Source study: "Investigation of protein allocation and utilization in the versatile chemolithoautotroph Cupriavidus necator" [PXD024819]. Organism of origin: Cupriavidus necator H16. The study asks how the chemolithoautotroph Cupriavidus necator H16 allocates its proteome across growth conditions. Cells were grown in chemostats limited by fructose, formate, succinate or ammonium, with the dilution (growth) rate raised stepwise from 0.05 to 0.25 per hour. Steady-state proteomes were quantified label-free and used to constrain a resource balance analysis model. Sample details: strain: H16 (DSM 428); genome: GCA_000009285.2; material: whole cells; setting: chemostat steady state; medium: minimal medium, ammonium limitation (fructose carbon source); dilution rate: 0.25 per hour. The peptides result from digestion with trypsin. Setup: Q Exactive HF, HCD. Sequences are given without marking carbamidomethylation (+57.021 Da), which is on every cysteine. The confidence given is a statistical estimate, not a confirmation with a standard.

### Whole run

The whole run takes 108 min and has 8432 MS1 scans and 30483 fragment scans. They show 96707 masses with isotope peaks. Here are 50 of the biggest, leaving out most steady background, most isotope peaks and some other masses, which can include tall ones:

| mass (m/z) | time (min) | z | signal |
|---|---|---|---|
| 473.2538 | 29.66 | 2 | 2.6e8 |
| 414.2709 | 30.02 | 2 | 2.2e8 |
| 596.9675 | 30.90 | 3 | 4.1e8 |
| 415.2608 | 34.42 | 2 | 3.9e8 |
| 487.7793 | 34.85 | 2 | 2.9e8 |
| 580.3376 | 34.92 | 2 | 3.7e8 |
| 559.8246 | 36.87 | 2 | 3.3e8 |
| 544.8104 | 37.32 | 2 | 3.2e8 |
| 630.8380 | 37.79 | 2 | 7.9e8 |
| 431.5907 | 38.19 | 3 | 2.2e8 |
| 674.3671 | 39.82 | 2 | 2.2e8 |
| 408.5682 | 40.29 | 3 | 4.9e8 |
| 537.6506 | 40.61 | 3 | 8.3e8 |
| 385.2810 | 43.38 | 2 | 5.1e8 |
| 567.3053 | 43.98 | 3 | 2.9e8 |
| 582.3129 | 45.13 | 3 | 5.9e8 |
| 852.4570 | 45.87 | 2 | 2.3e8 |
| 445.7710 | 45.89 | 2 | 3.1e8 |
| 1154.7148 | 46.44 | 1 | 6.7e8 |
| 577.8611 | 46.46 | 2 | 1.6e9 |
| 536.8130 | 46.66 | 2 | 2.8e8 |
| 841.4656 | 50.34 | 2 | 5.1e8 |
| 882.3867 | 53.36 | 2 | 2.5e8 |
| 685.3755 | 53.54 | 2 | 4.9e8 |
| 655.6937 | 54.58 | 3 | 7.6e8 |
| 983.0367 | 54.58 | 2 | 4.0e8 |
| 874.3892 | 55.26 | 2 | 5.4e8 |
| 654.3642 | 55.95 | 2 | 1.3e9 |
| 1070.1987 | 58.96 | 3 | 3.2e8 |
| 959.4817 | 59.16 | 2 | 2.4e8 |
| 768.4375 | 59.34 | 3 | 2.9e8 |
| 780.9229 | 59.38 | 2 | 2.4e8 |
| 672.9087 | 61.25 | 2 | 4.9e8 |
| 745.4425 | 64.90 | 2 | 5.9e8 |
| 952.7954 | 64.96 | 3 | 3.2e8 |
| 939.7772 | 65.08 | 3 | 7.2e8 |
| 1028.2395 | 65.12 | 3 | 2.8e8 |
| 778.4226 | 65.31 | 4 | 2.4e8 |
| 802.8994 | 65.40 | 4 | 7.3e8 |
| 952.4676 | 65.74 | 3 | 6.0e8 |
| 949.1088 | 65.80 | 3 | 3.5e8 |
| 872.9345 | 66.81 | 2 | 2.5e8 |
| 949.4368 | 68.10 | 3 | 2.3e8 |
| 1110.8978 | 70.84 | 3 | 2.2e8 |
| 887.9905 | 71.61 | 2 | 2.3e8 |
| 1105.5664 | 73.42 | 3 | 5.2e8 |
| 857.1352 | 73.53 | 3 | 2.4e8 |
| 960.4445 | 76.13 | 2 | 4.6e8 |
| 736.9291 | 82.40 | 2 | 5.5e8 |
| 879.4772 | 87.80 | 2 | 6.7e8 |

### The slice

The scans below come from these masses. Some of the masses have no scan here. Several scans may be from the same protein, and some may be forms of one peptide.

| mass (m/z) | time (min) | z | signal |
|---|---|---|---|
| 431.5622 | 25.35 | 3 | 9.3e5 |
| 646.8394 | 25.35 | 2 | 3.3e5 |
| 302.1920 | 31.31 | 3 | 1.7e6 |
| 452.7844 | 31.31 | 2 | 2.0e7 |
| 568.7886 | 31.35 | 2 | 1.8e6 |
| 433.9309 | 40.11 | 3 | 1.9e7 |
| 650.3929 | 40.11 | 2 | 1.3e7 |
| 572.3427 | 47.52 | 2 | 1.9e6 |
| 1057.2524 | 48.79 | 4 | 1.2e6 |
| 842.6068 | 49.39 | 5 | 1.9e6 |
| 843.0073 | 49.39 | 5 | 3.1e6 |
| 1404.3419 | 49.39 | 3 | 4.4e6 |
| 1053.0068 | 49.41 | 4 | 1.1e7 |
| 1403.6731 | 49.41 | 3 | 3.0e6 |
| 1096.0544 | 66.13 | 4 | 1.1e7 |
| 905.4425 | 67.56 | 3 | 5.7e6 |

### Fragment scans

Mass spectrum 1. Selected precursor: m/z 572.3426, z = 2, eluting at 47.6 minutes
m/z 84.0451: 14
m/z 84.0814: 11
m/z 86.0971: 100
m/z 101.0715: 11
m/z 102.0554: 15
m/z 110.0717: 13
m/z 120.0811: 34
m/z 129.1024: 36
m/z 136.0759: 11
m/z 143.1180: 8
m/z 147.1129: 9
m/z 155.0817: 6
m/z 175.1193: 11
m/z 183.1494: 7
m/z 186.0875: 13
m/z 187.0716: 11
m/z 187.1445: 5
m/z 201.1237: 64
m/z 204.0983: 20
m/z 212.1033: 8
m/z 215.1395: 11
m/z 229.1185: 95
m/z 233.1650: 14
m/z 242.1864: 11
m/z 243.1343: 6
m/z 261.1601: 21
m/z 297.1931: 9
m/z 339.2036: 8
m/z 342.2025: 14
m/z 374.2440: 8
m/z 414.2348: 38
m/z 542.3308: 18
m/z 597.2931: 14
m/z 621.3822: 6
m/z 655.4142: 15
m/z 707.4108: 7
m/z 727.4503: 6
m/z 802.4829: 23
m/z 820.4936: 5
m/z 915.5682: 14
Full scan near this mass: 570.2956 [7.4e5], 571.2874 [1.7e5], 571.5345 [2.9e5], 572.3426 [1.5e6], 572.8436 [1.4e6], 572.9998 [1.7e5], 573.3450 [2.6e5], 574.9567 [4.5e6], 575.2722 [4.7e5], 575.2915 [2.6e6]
Possible identities: {"VEIFLKPIQG": 0.99}
Source protein: OmpA family protein (H16_A2944, Q0K7K1)
Marked peaks:
  84.0451 Imm-E-H2O
  84.0814 Imm-K-NH3
  86.0971 Imm-L/I
  101.0715 Imm-Q
  102.0554 Imm-E
  120.0811 Imm-F
  186.0875 y2-H2O
  187.0716 y2-NH3
  201.1237 a2
  204.0983 y2
  215.1395 EI-CO internal
  229.1185 b2
  233.1650 IF-CO internal
  242.1864 LK internal
  243.1343 EI internal
  261.1601 IF internal
  339.2036 PIQ internal
  342.2025 b3
  374.2440 IFL internal
  414.2348 y4
  542.3308 y5
  655.4142 y6
  802.4829 y7
  915.5682 y8

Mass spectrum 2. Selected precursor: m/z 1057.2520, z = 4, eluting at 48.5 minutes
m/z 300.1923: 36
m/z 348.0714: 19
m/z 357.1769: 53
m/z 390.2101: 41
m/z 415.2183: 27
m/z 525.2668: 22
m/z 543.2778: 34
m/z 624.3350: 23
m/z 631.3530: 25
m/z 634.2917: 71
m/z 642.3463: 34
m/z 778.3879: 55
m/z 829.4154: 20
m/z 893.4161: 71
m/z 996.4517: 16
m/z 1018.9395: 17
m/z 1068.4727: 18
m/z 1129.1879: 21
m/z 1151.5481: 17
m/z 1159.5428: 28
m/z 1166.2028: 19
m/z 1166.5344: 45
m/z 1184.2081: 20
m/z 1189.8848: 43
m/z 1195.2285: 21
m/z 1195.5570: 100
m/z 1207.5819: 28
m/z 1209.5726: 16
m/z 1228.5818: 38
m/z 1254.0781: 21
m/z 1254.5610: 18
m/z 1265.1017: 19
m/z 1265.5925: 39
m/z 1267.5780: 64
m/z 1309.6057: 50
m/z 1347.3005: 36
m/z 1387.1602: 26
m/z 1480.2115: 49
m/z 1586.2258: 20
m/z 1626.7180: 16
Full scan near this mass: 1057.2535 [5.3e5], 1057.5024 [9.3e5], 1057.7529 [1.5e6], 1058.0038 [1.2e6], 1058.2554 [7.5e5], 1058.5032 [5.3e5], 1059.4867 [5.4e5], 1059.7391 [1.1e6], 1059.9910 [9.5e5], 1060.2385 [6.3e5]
Possible identities: {"SVLDQVAQTLGQHQDVSANVVGHTDSTGNPNYN(+0.98)M(+15.99)QLSQR": 0.90}
Source protein: OmpA family protein (H16_A2944, Q0K7K1)
Marked peaks:
  300.1923 b3
  357.1769 LDQ internal
  390.2101 y3
  415.2183 b4
  525.2668 b5-H2O
  543.2778 b5
  624.3350 b6-H2O
  631.3530 y5
  634.2917 y10 2+
  642.3463 b6
  778.3879 y6
  829.4154 y7-CH4SO
  893.4161 y7
  1018.9395 y18 2+
  1068.4727 y19 2+
  1129.1879 y31 3+
  1195.5570 y33 3+
  1228.5818 y34 3+
  1267.5780 y10
  1309.6057 y36 3+
  1347.3005 y37 3+
  1480.2115 b29 2+
  1586.2258 y29 2+
  1626.7180 y14

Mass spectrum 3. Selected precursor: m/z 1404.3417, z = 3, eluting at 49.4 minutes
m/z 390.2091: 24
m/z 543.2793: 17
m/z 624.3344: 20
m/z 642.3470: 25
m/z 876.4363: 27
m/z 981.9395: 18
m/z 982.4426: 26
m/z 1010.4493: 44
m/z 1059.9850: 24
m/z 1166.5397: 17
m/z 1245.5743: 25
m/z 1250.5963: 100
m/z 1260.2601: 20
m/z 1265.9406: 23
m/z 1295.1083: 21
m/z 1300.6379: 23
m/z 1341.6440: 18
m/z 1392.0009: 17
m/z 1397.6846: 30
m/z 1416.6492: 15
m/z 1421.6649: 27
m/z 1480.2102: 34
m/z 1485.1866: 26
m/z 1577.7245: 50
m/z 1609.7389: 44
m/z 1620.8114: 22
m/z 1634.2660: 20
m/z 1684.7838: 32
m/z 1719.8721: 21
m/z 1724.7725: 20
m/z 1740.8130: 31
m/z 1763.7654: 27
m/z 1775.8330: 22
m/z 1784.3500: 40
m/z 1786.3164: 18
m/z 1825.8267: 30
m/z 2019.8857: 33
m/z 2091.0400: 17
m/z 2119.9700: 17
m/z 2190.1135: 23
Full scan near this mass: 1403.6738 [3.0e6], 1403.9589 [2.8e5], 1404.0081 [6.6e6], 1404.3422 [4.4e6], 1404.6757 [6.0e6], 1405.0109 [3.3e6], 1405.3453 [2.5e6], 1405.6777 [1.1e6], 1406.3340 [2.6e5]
Possible identities: {"SVLDQVAQTLGQHQDVSANVVGHTDSTGNPNYNMQLSQR selected as M+2": 0.99}
Source protein: OmpA family protein (H16_A2944, Q0K7K1)
Marked peaks:
  390.2091 y3
  543.2793 b5
  624.3344 b6-H2O
  642.3470 b6
  876.4363 y7
  981.9395 y17 2+
  982.4426 y17 2+ isotope
  1010.4493 y18 2+
  1059.9850 y19 2+
  1166.5397 y21 2+
  1245.5743 y23 2+
  1250.5963 y10
  1295.1083 y24 2+
  1300.6379 b25 2+
  1341.6440 y37 3+
  1416.6492 y26 2+
  1421.6649 y12
  1480.2102 b29 2+
  1485.1866 y27 2+
  1577.7245 y29 2+
  1609.7389 y14
  1620.8114 b15
  1634.2660 y30 2+
  1684.7838 y31 2+
  1719.8721 b16
  1724.7725 y15
  1775.8330 y33-NH3 2+
  1784.3500 y33 2+
  1825.8267 y16
  2019.8857 y18
  2091.0400 b20
  2190.1135 b21

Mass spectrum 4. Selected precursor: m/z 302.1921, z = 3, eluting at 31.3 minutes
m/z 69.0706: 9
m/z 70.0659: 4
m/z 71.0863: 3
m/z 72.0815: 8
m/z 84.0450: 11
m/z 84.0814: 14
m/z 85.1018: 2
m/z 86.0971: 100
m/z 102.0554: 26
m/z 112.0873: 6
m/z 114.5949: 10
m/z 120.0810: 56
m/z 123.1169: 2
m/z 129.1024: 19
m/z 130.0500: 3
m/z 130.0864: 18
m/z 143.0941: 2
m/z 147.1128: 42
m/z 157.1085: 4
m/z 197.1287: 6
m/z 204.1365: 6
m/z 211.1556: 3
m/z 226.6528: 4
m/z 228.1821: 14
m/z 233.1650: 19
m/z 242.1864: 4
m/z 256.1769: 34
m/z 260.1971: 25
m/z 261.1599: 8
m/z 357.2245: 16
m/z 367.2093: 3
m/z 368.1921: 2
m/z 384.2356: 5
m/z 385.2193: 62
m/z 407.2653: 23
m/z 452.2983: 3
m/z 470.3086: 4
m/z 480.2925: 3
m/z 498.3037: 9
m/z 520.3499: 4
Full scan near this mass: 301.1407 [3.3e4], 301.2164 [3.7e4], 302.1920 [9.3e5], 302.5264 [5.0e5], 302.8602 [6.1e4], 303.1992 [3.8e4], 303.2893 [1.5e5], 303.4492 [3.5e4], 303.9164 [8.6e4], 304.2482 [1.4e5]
Possible identities: {"RVEIFLK": 0.98}
Source protein: OmpA family protein (H16_A2944, Q0K7K1)
Marked peaks:
  72.0815 Imm-V
  84.0450 Imm-E-H2O
  84.0814 Imm-K-NH3
  86.0971 Imm-L/I
  102.0554 Imm-E
  112.0873 Imm-R-NH3
  120.0810 b2-NH3 2+
  129.1024 y1-H2O
  130.0864 y1-NH3
  147.1128 y1
  204.1365 y3 2+
  228.1821 a2
  233.1650 IF-CO internal
  242.1864 y2-H2O
  256.1769 b2
  260.1971 y2
  261.1599 IF internal
  357.2245 a3
  367.2093 b3-H2O
  368.1921 b3-NH3
  385.2193 b3
  407.2653 y3
  470.3086 a4
  480.2925 b4-H2O
  498.3037 b4
  520.3499 y4

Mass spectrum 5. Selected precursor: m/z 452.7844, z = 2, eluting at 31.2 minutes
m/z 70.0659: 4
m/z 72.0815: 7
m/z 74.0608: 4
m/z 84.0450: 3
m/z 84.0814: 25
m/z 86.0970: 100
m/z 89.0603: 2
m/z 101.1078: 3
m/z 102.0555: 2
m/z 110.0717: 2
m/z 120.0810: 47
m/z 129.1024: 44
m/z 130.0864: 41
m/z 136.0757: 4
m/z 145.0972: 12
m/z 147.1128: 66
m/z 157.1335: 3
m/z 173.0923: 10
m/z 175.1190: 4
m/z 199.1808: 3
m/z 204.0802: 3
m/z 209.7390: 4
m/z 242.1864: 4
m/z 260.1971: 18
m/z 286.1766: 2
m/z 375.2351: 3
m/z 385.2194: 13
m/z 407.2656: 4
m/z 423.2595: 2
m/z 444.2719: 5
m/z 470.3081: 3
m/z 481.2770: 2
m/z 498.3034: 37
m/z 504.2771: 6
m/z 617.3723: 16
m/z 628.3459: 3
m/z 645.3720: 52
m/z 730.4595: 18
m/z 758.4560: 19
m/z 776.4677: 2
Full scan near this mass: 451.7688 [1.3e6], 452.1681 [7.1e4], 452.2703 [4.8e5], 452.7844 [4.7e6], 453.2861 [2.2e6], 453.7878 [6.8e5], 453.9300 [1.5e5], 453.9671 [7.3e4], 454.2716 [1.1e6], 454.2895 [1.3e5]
Same neutral mass as scan 4, in a different charge state and at about the same time. The peaks in common include that scan's b3, b4, y1, y2 and y3.
Possible identities: {"RVEIFLK": 0.95}
Source protein: OmpA family protein (H16_A2944, Q0K7K1)
Marked peaks:
  72.0815 Imm-V
  84.0450 Imm-E-H2O
  84.0814 Imm-K-NH3
  86.0970 Imm-L/I
  101.1078 Imm-K
  102.0555 Imm-E
  120.0810 Imm-F
  129.1024 y1-H2O
  130.0864 y1-NH3
  147.1128 y1
  242.1864 y2-H2O
  260.1971 y2
  385.2194 b3
  407.2656 y3
  444.2719 precursor-NH3 2+
  470.3081 a4
  481.2770 b4-NH3
  498.3034 b4
  617.3723 a5
  628.3459 b5-NH3
  645.3720 b5
  730.4595 a6
  758.4560 b6

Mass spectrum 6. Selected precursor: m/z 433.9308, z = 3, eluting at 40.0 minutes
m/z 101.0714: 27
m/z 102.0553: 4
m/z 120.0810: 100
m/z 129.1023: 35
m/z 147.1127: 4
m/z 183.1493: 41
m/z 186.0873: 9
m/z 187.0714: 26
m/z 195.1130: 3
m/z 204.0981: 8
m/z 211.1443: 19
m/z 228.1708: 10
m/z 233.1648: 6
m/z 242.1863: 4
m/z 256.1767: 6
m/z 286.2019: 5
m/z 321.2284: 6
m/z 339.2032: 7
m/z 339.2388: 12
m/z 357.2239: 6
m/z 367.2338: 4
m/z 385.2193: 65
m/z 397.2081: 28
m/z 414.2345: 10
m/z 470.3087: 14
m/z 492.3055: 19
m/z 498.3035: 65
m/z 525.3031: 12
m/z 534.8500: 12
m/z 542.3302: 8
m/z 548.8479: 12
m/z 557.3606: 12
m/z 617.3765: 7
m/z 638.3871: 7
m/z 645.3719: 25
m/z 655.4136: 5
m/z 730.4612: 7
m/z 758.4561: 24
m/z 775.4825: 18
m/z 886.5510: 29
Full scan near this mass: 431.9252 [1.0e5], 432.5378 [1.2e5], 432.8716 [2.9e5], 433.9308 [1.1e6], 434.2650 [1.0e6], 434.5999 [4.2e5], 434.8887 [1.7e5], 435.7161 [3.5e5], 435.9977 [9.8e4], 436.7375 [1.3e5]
Relative to scan 1, this peptide measures about 156.10 Da heavier. The peaks in common include that scan's y2, y4, y5 and y6. Shifted by that mass: scan 1's b2 to 385.2193 (b3 here), b3 to 498.3035 (b4 here).
Possible identities: {"RVEIFLKPIQG": 0.99}
Source protein: OmpA family protein (H16_A2944, Q0K7K1)
Marked peaks:
  101.0714 Imm-Q
  102.0553 Imm-E
  120.0810 b2-NH3 2+
  183.1493 PI-CO internal
  186.0873 y2-H2O
  187.0714 y2-NH3
  204.0981 y2
  211.1443 PI internal
  242.1863 LK internal
  256.1767 b2
  339.2032 PIQ internal
  339.2388 LKP internal
  357.2239 a3
  385.2193 b3
  397.2081 y4-NH3
  414.2345 y4
  470.3087 a4
  492.3055 b8 2+
  498.3035 b4
  525.3031 y5-NH3
  542.3302 y5
  548.8479 b9 2+
  617.3765 a5
  638.3871 y6-NH3
  645.3719 b5
  655.4136 y6
  730.4612 a6
  758.4561 b6
  886.5510 b7

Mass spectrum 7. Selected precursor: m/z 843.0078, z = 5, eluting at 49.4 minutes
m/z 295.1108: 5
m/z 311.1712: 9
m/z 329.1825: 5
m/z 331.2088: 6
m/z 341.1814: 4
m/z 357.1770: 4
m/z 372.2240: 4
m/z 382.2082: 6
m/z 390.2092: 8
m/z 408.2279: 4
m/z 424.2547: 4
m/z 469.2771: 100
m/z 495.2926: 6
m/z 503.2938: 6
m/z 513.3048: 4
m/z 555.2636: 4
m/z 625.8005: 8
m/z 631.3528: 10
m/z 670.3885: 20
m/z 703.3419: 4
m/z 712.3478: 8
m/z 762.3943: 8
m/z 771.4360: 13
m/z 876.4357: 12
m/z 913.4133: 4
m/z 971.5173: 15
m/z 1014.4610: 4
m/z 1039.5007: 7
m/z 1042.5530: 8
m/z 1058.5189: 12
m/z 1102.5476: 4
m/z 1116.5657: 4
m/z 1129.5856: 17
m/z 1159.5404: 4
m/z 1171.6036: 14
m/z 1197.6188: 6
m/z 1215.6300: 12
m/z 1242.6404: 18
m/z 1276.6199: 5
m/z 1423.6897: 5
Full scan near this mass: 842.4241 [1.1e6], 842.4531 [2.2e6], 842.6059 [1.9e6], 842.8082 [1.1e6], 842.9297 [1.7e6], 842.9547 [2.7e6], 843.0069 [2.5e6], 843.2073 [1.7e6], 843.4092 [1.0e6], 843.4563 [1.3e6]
Possible identities: {"SVLDQVAQTLGQHQDVSANVVGHTDSTGNPNYNMQLSQR selected as M+2": 0.60}
Source protein: OmpA family protein (H16_A2944, Q0K7K1), if the peptide is right
Marked peaks:
  390.2092 y3
  503.2938 y4
  625.8005 y10 2+
  631.3528 y5
  762.3943 y6
  876.4357 y7
  913.4133 y16 2+
  1039.5007 y8

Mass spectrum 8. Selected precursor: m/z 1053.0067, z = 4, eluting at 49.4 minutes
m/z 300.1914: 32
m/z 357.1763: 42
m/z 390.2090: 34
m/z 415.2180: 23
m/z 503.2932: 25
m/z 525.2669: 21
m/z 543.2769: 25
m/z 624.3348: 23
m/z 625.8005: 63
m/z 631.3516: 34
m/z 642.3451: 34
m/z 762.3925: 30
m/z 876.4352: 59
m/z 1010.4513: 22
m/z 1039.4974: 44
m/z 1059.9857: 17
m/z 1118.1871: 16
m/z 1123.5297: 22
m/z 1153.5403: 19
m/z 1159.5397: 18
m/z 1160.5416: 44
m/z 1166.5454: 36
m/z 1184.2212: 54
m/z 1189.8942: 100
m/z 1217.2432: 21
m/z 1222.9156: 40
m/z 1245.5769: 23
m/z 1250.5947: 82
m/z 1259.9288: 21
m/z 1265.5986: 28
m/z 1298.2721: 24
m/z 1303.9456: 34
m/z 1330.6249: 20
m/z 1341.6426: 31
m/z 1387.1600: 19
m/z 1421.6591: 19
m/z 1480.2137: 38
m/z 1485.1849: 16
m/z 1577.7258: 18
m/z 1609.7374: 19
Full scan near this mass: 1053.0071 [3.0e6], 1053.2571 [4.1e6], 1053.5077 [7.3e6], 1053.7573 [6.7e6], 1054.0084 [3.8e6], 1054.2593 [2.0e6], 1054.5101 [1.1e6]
Compared with scan 2, the neutral mass is about 16.98 Da lighter. Shared peaks include scan 2's b3, b4, b5, b6, b29 2+, y3 and y5. Shifted by that mass, divided by the ion's charge: scan 2's y7 to 876.4352, y10 to 1250.5947, y10 2+ to 625.8005, y14 to 1609.7374, y18 2+ to 1010.4513.
Possible identities: {"SVLDQVAQTLGQHQDVSANVVGHTDSTGNPNYNMQLSQR": 0.99}
Source protein: OmpA family protein (H16_A2944, Q0K7K1)
Marked peaks:
  300.1914 b3
  357.1763 LDQ internal
  390.2090 y3
  415.2180 b4
  503.2932 y4
  525.2669 b5-H2O
  543.2769 b5
  624.3348 b6-H2O
  625.8005 y10 2+
  631.3516 y5
  642.3451 b6
  762.3925 y6
  876.4352 y7
  1010.4513 y18 2+
  1039.4974 y8
  1059.9857 y19 2+
  1123.5297 y31 3+
  1153.5403 y9
  1166.5454 y21 2+
  1189.8942 y33 3+
  1222.9156 y34 3+
  1245.5769 y23 2+
  1250.5947 y10
  1265.5986 y35 3+
  1303.9456 y36 3+
  1341.6426 y37 3+
  1421.6591 y12
  1480.2137 b29 2+
  1485.1849 y27 2+
  1577.7258 y29 2+
  1609.7374 y14

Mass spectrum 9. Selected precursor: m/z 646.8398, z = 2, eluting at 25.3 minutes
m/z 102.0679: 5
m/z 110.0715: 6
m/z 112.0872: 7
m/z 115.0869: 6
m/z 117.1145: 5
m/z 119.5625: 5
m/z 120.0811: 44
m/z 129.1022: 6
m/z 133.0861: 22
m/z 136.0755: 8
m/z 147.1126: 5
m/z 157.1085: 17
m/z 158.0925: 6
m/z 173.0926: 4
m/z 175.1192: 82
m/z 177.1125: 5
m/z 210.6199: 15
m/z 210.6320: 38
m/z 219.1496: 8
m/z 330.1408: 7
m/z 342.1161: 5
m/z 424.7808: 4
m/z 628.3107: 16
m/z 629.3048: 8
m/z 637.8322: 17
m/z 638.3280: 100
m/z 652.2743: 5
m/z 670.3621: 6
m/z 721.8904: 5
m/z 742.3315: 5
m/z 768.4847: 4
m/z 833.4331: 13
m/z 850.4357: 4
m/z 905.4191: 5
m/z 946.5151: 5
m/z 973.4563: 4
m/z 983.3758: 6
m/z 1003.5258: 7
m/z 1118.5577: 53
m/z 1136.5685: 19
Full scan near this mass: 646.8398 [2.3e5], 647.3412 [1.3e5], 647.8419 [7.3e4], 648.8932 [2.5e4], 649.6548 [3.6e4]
Possible identities: {"RAQSVAGYLGDR": 0.99}
Source protein: OmpA family protein (H16_A2944, Q0K7K1)
Marked peaks:
  112.0872 Imm-R-NH3
  136.0755 Imm-Y
  157.1085 y1-H2O
  158.0925 y1-NH3
  175.1192 y1
  330.1408 y3-NH3
  637.8322 precursor-H2O 2+
  638.3280 precursor-NH3 2+
  670.3621 b7
  833.4331 b8
  850.4357 y8
  946.5151 b9
  1003.5258 b10
  1118.5577 b11
  1136.5685 y11

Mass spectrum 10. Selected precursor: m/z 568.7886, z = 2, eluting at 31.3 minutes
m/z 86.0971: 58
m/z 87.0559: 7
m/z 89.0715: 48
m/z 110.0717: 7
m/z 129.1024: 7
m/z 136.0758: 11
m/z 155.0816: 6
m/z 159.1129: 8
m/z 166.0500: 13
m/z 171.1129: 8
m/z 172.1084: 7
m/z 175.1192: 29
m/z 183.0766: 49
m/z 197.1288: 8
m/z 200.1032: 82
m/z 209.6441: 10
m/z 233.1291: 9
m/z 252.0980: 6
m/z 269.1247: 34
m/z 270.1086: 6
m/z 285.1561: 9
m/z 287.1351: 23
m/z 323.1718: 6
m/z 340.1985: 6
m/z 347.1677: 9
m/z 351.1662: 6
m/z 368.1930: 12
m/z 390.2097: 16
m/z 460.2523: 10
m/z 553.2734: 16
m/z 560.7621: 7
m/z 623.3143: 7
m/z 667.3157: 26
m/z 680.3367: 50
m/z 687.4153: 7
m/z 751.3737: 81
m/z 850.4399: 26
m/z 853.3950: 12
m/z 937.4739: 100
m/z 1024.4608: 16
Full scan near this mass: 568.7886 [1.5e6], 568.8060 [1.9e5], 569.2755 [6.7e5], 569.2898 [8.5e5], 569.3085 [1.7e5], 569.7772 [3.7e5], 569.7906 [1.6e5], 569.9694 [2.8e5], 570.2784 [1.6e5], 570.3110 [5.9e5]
Possible identities: {"AQSVAGYLGDR": 0.99}
Source protein: OmpA family protein (H16_A2944, Q0K7K1)
Marked peaks:
  86.0971 Imm-L/I
  136.0758 Imm-Y
  171.1129 VA internal
  172.1084 a2
  175.1192 y1
  183.0766 b2-NH3
  200.1032 b2
  269.1247 b3-H2O
  270.1086 b3-NH3
  287.1351 b3
  347.1677 y3
  368.1930 b4-H2O
  460.2523 y4
  623.3143 y5
  680.3367 y6
  751.3737 y7
  850.4399 y8
  937.4739 y9

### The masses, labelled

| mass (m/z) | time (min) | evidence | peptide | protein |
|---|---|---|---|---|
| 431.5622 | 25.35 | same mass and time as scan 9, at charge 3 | RAQSVAGYLGDR | OmpA family protein (Q0K7K1) |
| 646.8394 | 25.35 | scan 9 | RAQSVAGYLGDR | OmpA family protein (Q0K7K1) |
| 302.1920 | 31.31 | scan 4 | RVEIFLK | OmpA family protein (Q0K7K1) |
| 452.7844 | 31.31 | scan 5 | RVEIFLK | OmpA family protein (Q0K7K1) |
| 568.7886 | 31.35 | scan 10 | AQSVAGYLGDR | OmpA family protein (Q0K7K1) |
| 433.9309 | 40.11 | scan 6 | RVEIFLKPIQG | OmpA family protein (Q0K7K1) |
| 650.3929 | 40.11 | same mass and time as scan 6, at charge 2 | RVEIFLKPIQG | OmpA family protein (Q0K7K1) |
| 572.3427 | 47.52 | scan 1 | VEIFLKPIQG | OmpA family protein (Q0K7K1) |
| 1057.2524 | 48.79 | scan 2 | SVLDQVAQTLGQHQDVSANVVGHTDSTGNPNYN(+0.98)M(+15.99)QLSQR | OmpA family protein (Q0K7K1) |
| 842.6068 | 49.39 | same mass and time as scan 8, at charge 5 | SVLDQVAQTLGQHQDVSANVVGHTDSTGNPNYNMQLSQR | OmpA family protein (Q0K7K1) |
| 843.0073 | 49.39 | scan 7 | SVLDQVAQTLGQHQDVSANVVGHTDSTGNPNYNMQLSQR selected as M+2 (uncertain) | OmpA family protein (Q0K7K1), if the peptide is right |
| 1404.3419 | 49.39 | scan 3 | SVLDQVAQTLGQHQDVSANVVGHTDSTGNPNYNMQLSQR selected as M+2 | OmpA family protein (Q0K7K1) |
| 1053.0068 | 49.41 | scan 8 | SVLDQVAQTLGQHQDVSANVVGHTDSTGNPNYNMQLSQR | OmpA family protein (Q0K7K1) |
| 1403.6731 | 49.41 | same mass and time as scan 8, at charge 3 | SVLDQVAQTLGQHQDVSANVVGHTDSTGNPNYNMQLSQR | OmpA family protein (Q0K7K1) |
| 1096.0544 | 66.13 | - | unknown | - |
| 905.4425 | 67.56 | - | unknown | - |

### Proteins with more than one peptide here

- Scans 1, 2, 3, 4, 5, 6, 8, 9 and 10: 6 peptides of OmpA family protein (H16_A2944, Q0K7K1). These scans cover residues 120-170 and 202-212 of its 212 residues. Scan 7 may belong here too.